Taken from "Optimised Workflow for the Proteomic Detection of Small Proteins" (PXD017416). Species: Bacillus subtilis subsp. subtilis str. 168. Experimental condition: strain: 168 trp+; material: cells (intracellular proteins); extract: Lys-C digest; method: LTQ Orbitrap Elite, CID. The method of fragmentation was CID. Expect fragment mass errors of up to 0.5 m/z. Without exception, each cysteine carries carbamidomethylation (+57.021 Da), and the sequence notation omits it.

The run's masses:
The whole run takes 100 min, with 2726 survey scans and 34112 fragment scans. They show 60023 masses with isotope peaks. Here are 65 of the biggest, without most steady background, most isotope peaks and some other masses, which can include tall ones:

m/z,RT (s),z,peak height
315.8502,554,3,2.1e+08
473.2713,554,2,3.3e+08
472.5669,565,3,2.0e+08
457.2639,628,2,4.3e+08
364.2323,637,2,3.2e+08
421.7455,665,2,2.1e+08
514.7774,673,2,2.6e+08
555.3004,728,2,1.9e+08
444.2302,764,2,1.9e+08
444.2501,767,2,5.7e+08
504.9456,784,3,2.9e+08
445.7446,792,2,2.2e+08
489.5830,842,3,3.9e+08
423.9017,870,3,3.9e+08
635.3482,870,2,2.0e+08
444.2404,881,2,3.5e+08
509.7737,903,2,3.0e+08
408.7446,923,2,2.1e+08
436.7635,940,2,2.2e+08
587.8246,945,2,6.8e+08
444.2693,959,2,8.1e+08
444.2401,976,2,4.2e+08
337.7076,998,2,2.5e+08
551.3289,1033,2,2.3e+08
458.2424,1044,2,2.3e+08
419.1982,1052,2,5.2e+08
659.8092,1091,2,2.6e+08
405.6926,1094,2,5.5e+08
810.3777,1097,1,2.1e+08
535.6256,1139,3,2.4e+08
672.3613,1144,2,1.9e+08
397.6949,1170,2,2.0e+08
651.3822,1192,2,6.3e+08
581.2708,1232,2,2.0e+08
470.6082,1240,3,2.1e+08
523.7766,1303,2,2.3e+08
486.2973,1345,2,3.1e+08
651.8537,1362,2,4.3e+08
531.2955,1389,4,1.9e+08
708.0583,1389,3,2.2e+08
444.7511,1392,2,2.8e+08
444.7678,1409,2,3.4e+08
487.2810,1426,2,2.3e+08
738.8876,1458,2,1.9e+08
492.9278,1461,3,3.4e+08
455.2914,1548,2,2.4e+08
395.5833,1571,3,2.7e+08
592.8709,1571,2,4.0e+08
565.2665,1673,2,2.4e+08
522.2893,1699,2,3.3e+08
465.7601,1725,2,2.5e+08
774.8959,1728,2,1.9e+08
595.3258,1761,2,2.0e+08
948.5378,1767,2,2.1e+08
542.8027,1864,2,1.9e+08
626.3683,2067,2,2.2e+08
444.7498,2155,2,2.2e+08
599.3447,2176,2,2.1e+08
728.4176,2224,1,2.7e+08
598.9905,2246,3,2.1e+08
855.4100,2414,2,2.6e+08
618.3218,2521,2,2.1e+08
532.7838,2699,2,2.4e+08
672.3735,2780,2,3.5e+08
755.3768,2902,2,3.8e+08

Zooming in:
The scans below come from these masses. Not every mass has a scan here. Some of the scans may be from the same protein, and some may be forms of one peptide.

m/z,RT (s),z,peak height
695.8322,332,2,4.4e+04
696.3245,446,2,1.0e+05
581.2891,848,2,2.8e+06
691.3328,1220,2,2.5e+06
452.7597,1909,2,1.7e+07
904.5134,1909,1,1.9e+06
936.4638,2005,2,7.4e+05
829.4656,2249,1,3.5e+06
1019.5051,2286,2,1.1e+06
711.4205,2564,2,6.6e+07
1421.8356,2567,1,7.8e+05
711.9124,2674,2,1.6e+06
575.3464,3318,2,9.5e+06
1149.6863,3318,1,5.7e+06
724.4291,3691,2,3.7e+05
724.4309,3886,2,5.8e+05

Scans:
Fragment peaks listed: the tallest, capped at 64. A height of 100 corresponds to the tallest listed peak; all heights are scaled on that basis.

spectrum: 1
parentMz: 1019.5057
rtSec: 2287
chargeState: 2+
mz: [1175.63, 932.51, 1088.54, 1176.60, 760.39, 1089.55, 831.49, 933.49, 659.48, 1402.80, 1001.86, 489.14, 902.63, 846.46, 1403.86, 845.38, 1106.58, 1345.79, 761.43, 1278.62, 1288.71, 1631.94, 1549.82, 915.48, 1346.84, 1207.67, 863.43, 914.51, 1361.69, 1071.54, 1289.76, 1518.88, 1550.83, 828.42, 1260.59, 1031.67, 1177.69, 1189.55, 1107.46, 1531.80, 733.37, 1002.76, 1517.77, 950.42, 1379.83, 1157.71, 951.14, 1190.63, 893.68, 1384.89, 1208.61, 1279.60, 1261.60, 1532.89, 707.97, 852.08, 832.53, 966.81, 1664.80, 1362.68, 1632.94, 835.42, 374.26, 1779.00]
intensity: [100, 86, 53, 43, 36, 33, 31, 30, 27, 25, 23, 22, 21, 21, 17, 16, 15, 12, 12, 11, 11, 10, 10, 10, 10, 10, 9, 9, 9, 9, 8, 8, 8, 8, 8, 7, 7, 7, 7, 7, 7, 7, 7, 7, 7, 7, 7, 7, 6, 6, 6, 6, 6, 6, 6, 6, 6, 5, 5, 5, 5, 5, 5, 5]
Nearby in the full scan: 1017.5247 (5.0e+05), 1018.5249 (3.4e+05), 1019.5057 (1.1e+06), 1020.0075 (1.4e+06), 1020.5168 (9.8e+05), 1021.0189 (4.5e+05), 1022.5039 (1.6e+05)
Sequence: AYTANDGGISGVTATGIDLNK (prob. 99%)
Fragment ions: y3 at 374.26, y4 at 489.14, y6 at 659.48, b8-NH3 at 733.37, y7 at 760.39, y7 13C at 761.43, y8 at 831.49, y8 13C at 832.53, a9 at 835.42, b9-H2O at 845.38, b9-NH3 at 846.46, y18++ at 852.08, b9 at 863.43, y19++ at 902.63, y9-H2O at 914.51, y9-NH3 at 915.48, y9 at 932.51, y9 13C at 933.49, b10 at 950.42, y10 at 1031.67, y11-NH3 at 1071.54, y11 at 1088.54, y11 13C at 1089.55, b12 at 1106.58, b12 13C at 1107.46, y12-H2O at 1157.71, y12 at 1175.63, y12 13C at 1176.60, b13-H2O at 1189.55, b13 at 1207.67, b13 13C at 1208.61, b14-H2O at 1260.59, b14 at 1278.62, b14 13C at 1279.60, y13 at 1288.71, y13 13C at 1289.76, y14 at 1345.79, y14 13C at 1346.84, b15-H2O at 1361.69, b15 at 1379.83, y15-H2O at 1384.89, y15 at 1402.80, y15 13C at 1403.86, y16 at 1517.77, y16 13C at 1518.88, b17-H2O at 1531.80, b17 at 1549.82, b17 13C at 1550.83, y17 at 1631.94, y17 13C at 1632.94, b18 at 1664.80

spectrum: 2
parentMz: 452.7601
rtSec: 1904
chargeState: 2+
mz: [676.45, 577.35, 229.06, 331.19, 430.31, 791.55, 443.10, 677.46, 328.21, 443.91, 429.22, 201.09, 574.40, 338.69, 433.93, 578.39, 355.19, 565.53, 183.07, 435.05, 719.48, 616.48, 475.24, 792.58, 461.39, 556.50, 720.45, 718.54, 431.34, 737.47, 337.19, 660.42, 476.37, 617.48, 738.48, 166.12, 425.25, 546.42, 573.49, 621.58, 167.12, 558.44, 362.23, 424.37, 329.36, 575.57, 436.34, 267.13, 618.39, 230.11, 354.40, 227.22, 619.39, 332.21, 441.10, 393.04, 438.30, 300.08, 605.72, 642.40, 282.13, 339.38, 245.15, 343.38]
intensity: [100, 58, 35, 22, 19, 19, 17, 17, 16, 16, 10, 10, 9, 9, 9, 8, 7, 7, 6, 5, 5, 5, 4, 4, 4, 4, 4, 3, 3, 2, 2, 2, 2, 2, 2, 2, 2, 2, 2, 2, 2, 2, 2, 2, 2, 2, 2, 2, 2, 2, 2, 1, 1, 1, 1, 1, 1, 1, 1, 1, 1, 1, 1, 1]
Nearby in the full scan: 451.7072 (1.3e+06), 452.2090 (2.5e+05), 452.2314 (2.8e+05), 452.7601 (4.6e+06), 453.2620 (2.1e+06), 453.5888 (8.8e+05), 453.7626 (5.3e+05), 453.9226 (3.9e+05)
Sequence: IDVFVPSK (prob. 99%)
Fragment ions: a2 at 201.09, b2 at 229.06, b3 at 328.21, y3 at 331.19, y6++ at 338.69, y4 at 430.31, y4 13C at 431.34, b4 at 475.24, b5 at 574.40, b5 13C at 575.57, y5 at 577.35, y5 13C at 578.39, y6 at 676.45, y6 13C at 677.46, y7 at 791.55, y7 13C at 792.58

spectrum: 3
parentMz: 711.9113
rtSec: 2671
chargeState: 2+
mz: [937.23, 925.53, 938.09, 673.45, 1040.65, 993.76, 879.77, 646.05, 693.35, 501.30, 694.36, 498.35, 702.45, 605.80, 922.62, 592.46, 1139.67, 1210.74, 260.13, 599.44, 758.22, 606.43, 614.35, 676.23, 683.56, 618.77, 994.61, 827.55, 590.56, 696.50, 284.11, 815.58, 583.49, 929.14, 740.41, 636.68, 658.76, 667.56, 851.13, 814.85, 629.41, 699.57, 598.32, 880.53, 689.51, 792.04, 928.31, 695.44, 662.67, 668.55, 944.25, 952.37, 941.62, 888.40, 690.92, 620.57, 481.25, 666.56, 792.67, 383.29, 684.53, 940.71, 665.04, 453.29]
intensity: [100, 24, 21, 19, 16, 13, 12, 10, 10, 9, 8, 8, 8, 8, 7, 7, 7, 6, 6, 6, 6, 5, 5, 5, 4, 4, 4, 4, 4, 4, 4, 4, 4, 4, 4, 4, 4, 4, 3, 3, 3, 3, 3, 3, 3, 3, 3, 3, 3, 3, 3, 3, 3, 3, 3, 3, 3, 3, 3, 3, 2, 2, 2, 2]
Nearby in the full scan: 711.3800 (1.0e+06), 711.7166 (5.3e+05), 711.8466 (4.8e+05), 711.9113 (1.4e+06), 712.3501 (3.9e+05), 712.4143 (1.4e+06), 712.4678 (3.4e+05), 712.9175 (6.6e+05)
Sequence: VIAVDPN[Deamidated]VIPLGSK (prob. 85%); other (prob. 15%)
Fragment ions: b4 at 383.29, b5 at 498.35, y5 at 501.30, y6 at 614.35, b7-NH3 at 693.35, y7-NH3 at 696.50, b9 at 922.62, y9 at 925.53, y10 at 1040.65, y11 at 1139.67, y12 at 1210.74

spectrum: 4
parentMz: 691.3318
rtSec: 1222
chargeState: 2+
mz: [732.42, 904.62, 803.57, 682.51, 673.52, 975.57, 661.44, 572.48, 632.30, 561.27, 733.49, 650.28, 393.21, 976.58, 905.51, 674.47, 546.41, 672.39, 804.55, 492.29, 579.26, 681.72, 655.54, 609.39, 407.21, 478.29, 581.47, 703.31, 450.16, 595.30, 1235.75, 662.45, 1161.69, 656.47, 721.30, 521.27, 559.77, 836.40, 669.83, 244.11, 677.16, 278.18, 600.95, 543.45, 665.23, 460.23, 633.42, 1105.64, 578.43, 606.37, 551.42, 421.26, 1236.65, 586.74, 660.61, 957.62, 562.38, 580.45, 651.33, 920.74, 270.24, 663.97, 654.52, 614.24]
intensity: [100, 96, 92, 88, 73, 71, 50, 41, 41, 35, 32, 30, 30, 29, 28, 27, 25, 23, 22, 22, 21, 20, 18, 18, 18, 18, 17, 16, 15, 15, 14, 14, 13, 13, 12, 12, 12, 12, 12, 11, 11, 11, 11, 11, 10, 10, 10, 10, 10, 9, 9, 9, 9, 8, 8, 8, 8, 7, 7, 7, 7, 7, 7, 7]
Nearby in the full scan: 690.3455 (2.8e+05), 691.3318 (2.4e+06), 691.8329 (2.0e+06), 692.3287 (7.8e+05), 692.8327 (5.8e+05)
Sequence: GYGEATAADTGGAIK (prob. 99%)
Fragment ions: b3 at 278.18, b4 at 407.21, a5 at 450.16, b5-H2O at 460.23, b5 at 478.29, y6 at 546.41, b6-H2O at 561.27, b6-H2O 13C at 562.38, b6 at 579.26, b6 13C at 580.45, y13++ at 581.47, b7-H2O at 632.30, b7-H2O 13C at 633.42, b7 at 650.28, b7 13C at 651.33, y7 at 661.44, y7 13C at 662.45, precursor-H2O++ at 682.51, b8-H2O at 703.31, b8 at 721.30, y8 at 732.42, y8 13C at 733.49, y9 at 803.57, y9 13C at 804.55, b9 at 836.40, y10 at 904.62, y10 13C at 905.51, y11 at 975.57, y11 13C at 976.58, y13 at 1161.69, b14 at 1235.75, b14 13C at 1236.65

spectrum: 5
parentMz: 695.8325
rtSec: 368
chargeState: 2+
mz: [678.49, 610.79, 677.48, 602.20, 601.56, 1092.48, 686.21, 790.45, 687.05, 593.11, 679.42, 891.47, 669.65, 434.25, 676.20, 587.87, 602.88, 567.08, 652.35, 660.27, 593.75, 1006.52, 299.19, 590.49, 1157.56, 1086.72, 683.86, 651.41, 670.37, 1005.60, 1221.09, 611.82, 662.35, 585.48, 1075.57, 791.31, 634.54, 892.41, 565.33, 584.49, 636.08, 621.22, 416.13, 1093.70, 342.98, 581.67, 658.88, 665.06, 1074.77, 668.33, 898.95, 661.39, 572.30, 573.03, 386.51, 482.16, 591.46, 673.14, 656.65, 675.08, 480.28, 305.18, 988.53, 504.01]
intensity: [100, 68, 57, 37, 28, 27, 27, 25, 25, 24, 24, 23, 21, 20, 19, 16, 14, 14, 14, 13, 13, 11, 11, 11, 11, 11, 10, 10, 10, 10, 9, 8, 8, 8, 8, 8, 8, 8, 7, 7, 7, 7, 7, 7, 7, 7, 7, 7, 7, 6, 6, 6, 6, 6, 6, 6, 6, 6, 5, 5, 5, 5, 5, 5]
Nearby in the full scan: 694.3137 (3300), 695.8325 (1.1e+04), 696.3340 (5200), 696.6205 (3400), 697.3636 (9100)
Sequence: AVQSNTNNQEASK (prob. 99%)
Fragment ions: b3 at 299.19, y3 at 305.18, y4 at 434.25, b5-H2O at 482.16, y11++ at 610.79, y12++ at 660.27, y7 at 790.45, y7 13C at 791.31, y8 at 891.47, y8 13C at 892.41, y9-NH3 at 988.53, y9 at 1005.60, y10-NH3 at 1075.57, y10 at 1092.48, b11 at 1157.56

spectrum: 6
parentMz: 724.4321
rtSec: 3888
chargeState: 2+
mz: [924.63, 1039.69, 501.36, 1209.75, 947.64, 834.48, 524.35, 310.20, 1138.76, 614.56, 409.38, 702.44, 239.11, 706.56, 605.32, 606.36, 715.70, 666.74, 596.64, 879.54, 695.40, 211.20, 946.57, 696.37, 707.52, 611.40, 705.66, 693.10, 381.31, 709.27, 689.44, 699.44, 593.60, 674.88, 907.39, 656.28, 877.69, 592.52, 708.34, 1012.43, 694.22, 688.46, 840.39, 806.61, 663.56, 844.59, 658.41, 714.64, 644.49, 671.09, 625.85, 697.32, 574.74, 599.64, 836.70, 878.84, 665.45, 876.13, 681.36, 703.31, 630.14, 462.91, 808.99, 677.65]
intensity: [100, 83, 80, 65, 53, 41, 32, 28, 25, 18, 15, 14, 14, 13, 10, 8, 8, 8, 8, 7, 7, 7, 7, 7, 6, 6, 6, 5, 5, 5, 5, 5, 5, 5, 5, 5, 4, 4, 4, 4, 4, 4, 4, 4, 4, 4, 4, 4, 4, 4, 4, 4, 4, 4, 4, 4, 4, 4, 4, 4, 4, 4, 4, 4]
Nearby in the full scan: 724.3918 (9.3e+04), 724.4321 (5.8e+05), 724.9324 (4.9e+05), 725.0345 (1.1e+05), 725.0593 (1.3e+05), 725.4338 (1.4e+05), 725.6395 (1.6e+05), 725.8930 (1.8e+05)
Sequence: [Delta:H(2)C(2)]-VIAVDPNVIPLGSK (prob. 35%); other (prob. 65%)
Fragment ions: a2 at 211.20, b2 at 239.11, b3 at 310.20, a4 at 381.31, b4 at 409.38, y9++ at 462.91, y5 at 501.36, b5 at 524.35, y12-H2O++ at 596.64, y12++ at 605.32, y6 at 614.56, precursor-H2O++ at 715.70, b8 at 834.48, y9 at 924.63, b9 at 947.64, y10 at 1039.69, y11 at 1138.76, y12 at 1209.75

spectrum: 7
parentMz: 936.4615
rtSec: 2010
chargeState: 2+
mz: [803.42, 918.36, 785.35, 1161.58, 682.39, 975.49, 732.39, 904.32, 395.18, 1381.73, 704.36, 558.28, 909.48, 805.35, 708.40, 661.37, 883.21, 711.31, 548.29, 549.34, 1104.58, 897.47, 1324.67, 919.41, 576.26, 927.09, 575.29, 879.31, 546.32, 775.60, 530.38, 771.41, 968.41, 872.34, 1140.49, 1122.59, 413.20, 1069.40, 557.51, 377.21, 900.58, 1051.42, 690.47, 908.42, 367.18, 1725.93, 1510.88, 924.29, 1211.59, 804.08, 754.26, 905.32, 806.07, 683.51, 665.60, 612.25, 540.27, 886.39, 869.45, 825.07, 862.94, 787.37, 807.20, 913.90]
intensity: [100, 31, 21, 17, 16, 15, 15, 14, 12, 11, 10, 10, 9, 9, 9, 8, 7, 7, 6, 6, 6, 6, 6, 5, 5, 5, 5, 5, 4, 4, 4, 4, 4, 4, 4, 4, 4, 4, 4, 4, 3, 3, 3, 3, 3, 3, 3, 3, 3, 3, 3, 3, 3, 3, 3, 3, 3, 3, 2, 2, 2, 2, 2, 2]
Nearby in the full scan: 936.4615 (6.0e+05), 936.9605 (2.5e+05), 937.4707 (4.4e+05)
Relative to scan 4, this peptide measures about 490.26 Da heavier. Shared peaks include scan 4's y6, y7, y8, y9, y10, y11 and y13. Shifted by that mass: that scan's b4 to 897.47 (b8 here), b5 to 968.41 (b9 here), b6 to 1069.40 (b10 here), b7 to 1140.49 (b11 here), b8 to 1211.59 (b12 here).
Sequence: VYVEGYGEATAADTGGAIK (prob. 90%)
Fragment ions: b5-H2O at 530.38, y6 at 546.32, b5 at 548.29, y7 at 661.37, y15-H2O++ at 682.39, b6 at 711.31, y8 at 732.39, y9-H2O at 785.35, y9 at 803.42, y17++ at 805.35, a8 at 869.45, b8-H2O at 879.31, y10-H2O at 886.39, b8 at 897.47, y10 at 904.32, y10 13C at 905.32, b9 at 968.41, y11 at 975.49, b10-H2O at 1051.42, b10 at 1069.40, y12 at 1104.58, b11-H2O at 1122.59, b11 at 1140.49, y13 at 1161.58, b12 at 1211.59, y14 at 1324.67, y15 at 1381.73, b18 at 1725.93

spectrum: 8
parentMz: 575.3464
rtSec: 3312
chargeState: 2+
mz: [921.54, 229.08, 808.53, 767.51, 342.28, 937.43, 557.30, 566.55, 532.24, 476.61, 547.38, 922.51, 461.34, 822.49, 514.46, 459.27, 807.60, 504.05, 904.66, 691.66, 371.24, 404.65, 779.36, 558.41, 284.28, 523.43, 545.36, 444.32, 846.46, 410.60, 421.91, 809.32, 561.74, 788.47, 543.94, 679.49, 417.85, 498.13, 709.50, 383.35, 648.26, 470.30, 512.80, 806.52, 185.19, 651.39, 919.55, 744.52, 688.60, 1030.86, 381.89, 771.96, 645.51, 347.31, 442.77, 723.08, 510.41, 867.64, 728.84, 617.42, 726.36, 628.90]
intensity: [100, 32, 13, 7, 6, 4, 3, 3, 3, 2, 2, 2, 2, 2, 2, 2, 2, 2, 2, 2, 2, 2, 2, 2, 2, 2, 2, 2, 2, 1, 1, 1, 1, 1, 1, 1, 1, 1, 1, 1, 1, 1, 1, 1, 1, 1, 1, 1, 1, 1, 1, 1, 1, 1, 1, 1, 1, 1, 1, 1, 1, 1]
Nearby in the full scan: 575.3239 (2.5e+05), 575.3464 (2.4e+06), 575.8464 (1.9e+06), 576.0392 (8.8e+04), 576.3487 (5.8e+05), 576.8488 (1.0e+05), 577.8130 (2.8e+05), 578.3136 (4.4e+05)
Sequence: VIAVDPNVIPL (prob. 99%)
Fragment ions: y2 at 229.08, y3 at 342.28, precursor-H2O++ at 566.55, y7 at 767.51, b8 at 808.53, b9 at 921.54, b9 13C at 922.51, y9 at 937.43

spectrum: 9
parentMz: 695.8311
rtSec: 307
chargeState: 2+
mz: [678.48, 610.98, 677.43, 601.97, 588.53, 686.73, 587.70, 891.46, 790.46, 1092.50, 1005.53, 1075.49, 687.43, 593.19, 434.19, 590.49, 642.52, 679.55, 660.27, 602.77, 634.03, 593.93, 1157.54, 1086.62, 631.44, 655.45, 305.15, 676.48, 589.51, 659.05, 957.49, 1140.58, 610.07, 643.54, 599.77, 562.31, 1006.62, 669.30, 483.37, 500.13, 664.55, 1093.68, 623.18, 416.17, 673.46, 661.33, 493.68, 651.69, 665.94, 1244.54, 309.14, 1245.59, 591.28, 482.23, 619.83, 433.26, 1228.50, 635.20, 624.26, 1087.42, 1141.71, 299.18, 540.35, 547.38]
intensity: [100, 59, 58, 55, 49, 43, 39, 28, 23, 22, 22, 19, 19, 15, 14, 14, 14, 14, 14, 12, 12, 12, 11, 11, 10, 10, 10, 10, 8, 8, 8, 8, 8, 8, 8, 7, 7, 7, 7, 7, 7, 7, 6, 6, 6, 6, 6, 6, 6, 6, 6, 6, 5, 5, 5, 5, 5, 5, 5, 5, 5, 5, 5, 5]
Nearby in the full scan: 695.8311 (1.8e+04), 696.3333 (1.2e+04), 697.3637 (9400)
The same precursor as scan 5. The peaks in common include scan 5's y3, y4, y7, y8, y9, y10, y11++ and y12++.
Sequence: AVQSNTNNQEASK (prob. 99%)
Fragment ions: b3 at 299.18, y3 at 305.15, y4-H2O at 416.17, y4 at 434.19, b5-H2O at 482.23, b5-NH3 at 483.37, y5 at 562.31, y11-H2O++ at 601.97, y11++ at 610.98, y12++ at 660.27, y6 at 676.48, precursor-H2O++ at 686.73, y7 at 790.46, y8 at 891.46, b9 at 957.49, y9 at 1005.53, y9 13C at 1006.62, y10-NH3 at 1075.49, b10 at 1086.62, b10 13C at 1087.42, y10 at 1092.50, y10 13C at 1093.68, b11-NH3 at 1140.58, b11-NH3 13C at 1141.71, b11 at 1157.54, b12 at 1244.54, b12 13C at 1245.59

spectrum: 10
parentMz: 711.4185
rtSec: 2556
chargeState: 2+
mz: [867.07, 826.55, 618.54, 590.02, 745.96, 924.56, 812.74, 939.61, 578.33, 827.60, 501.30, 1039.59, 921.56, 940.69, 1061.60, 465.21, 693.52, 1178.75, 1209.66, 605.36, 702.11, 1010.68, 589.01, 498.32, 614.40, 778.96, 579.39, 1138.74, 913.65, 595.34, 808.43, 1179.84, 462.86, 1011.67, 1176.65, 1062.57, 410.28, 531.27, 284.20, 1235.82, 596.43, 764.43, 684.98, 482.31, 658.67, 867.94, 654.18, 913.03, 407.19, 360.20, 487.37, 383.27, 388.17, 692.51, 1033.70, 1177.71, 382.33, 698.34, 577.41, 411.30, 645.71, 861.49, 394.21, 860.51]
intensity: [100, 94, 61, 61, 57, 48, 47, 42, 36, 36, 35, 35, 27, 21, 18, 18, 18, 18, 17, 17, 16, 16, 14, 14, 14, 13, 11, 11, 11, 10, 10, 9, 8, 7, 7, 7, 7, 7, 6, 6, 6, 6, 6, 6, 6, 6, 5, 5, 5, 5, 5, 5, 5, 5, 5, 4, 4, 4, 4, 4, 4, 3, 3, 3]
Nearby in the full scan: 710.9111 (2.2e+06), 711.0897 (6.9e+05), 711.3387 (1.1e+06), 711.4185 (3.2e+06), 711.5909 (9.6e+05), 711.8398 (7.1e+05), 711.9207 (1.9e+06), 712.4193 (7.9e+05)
Compared with scan 3, this peptide measures about 0.99 Da lighter. Shared peaks include that scan's b4, b5, y5 and y6.
Sequence: VIAVDPNVIPLGSK (prob. 99%)
Fragment ions: b3 at 284.20, b4 at 383.27, y9++ at 462.86, b5 at 498.32, y5 at 501.30, b6-H2O at 577.41, b6 at 595.34, y12++ at 605.36, y6 at 614.40, b7-NH3 at 692.51, b8 at 808.43, b9 at 921.56, y9 at 924.56, y10 at 1039.59, y11 at 1138.74, y12 at 1209.66

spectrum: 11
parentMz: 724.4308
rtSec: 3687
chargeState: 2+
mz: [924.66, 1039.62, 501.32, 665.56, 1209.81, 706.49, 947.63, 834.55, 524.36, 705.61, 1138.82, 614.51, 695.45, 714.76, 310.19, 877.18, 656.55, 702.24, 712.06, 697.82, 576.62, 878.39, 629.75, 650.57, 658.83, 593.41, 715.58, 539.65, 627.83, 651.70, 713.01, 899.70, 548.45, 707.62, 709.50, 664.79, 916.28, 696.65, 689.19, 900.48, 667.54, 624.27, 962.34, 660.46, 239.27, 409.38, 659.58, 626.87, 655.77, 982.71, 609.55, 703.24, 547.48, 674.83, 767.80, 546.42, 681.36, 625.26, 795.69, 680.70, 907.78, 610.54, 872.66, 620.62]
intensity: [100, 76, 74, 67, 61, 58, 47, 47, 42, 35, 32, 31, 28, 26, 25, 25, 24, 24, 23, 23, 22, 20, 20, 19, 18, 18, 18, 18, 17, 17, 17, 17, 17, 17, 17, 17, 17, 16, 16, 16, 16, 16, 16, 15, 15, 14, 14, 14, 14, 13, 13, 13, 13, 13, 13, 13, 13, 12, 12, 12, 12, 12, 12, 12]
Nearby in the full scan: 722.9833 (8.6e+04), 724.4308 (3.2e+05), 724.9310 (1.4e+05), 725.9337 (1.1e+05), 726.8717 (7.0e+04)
Against scan 10, this peptide measures about 26.02 Da heavier. The peaks in common include that scan's y5, y6, y9, y10, y11 and y12. Moved by the same mass: that scan's b3 to 310.19, b4 to 409.38, b5 to 524.36, b8 to 834.55, b9 to 947.63.
Sequence: [Delta:H(2)C(2)]-VIAVDPNVIPLGSK (prob. 80%); other (prob. 20%)
Fragment ions: b2 at 239.27, b3 at 310.19, b4 at 409.38, y5 at 501.32, b5 at 524.36, a6 at 593.41, y6 at 614.51, b8 at 834.55, y9 at 924.66, b9 at 947.63, y10 at 1039.62, y11 at 1138.82, y12 at 1209.81

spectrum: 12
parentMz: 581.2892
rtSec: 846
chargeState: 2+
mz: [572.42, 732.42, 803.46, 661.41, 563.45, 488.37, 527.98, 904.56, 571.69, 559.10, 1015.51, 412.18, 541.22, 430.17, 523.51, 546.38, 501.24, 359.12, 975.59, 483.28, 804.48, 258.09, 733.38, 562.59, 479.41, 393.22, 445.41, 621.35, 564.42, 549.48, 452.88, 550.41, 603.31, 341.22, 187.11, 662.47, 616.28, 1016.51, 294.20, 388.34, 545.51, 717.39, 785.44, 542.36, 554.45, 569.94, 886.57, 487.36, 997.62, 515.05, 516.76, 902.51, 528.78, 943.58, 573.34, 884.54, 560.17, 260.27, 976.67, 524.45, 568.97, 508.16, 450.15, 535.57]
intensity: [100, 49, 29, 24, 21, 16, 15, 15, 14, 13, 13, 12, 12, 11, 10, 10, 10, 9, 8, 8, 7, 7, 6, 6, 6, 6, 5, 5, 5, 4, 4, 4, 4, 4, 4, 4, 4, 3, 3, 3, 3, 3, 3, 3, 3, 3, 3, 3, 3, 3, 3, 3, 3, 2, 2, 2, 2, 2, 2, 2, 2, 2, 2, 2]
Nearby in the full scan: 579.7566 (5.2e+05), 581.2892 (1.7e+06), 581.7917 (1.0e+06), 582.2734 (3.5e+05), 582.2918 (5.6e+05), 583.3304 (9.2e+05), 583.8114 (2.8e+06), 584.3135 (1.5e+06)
Relative to scan 4, the neutral mass is about 220.09 Da lighter. Shared peaks include that scan's y6, y7, y8, y9, y10 and y11. Moved by the same mass: scan 4's b4 to 187.11 (b2 here), b5 to 258.09 (b3 here), b6 to 359.12 (b4 here), b7 to 430.17 (b5 here), b8 to 501.24 (b6 here).
Sequence: GEATAADTGGAIK (prob. 99%)
Fragment ions: b2 at 187.11, b3 at 258.09, y2 at 260.27, b4-H2O at 341.22, b4 at 359.12, y4 at 388.34, b5-H2O at 412.18, b5 at 430.17, y5 at 445.41, b6-H2O at 483.28, y11++ at 488.37, b6 at 501.24, y6 at 546.38, precursor-H2O++ at 572.42, b7 at 616.28, y7 at 661.41, y7 13C at 662.47, b8 at 717.39, y8 at 732.42, y8 13C at 733.38, y9-H2O at 785.44, y9 at 803.46, y9 13C at 804.48, y10-H2O at 886.57, b11 at 902.51, y10 at 904.56, y11 at 975.59, y11 13C at 976.67, b12 at 1015.51, b12 13C at 1016.51

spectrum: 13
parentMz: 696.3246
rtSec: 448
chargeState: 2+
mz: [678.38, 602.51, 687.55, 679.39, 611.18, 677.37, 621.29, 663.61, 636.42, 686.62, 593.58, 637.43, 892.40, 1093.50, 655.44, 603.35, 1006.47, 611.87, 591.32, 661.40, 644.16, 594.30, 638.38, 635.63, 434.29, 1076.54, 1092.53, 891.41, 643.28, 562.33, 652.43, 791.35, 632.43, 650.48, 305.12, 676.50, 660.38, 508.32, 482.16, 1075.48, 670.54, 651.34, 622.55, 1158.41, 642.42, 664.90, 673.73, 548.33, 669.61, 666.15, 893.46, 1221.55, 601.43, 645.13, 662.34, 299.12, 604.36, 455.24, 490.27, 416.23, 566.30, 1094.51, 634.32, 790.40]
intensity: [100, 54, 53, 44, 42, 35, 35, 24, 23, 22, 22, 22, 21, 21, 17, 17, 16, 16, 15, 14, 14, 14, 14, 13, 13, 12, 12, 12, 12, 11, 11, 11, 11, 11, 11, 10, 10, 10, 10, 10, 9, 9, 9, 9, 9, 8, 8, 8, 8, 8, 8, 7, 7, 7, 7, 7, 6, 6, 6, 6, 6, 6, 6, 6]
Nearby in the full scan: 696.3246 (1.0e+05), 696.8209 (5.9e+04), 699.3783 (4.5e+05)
Against scan 5, the neutral mass is about 0.98 Da heavier. Shared peaks include that scan's b3, y3, y4 and y11++.
Sequence: AVQSNTNN[Deamidated]QEASK (prob. 60%); AVQSNTN[Deamidated]NQEASK (prob. 25%); AVQSNTNNQ[Deamidated]EASK (prob. 10%)
The peaks do not settle the modification site.
Fragment ions for the leading candidate: b3 at 299.12, y3 at 305.12, y4-H2O at 416.23, y4 at 434.29, b5-H2O at 482.16, y5 at 562.33, b6 at 601.43, y11-H2O++ at 602.51, y11++ at 611.18, y6 at 677.37, precursor-H2O++ at 687.55, y7 at 791.35, y8 at 892.40, y8 13C at 893.46, y9 at 1006.47, y10-H2O at 1075.48, y10 at 1093.50, y10 13C at 1094.51, b11 at 1158.41, y11 at 1221.55

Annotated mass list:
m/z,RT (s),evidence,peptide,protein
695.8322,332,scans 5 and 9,AVQSNTNNQEASK,yocH
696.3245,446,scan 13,AVQSNTNN[Deamidated]QEASK (site uncertain),yocH
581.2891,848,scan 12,GEATAADTGGAIK,yocH
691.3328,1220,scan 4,GYGEATAADTGGAIK,yocH
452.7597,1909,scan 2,IDVFVPSK,yocH
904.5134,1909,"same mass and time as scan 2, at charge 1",IDVFVPSK,yocH
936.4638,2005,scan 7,VYVEGYGEATAADTGGAIK,yocH
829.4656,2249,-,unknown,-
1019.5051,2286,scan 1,AYTANDGGISGVTATGIDLNK,yocH
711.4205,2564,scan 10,VIAVDPNVIPLGSK,yocH (or a close relative)
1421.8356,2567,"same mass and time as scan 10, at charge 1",VIAVDPNVIPLGSK,yocH (or a close relative)
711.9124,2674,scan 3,VIAVDPN[Deamidated]VIPLGSK,yocH (or a close relative)
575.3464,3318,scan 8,VIAVDPNVIPL,yocH (or a close relative)
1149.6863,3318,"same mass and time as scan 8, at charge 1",VIAVDPNVIPL,yocH (or a close relative)
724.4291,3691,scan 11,[Delta:H(2)C(2)]-VIAVDPNVIPLGSK (uncertain),"yocH (or a close relative), if the peptide is right"
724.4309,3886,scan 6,[Delta:H(2)C(2)]-VIAVDPNVIPLGSK (only a guess),"yocH (or a close relative), if the peptide is right"

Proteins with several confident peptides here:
- Scans 1, 2, 3, 4, 5, 7, 8, 9, 10, 12 and 13: 8 peptides of Cell wall-binding protein YocH (yocH, O34669). These scans cover residues 181-193, 201-221, 227-259 and 263-270 of its 287 residues. 2 of the peptides could also come from a close relative. Scans 6 and 11 may belong here too.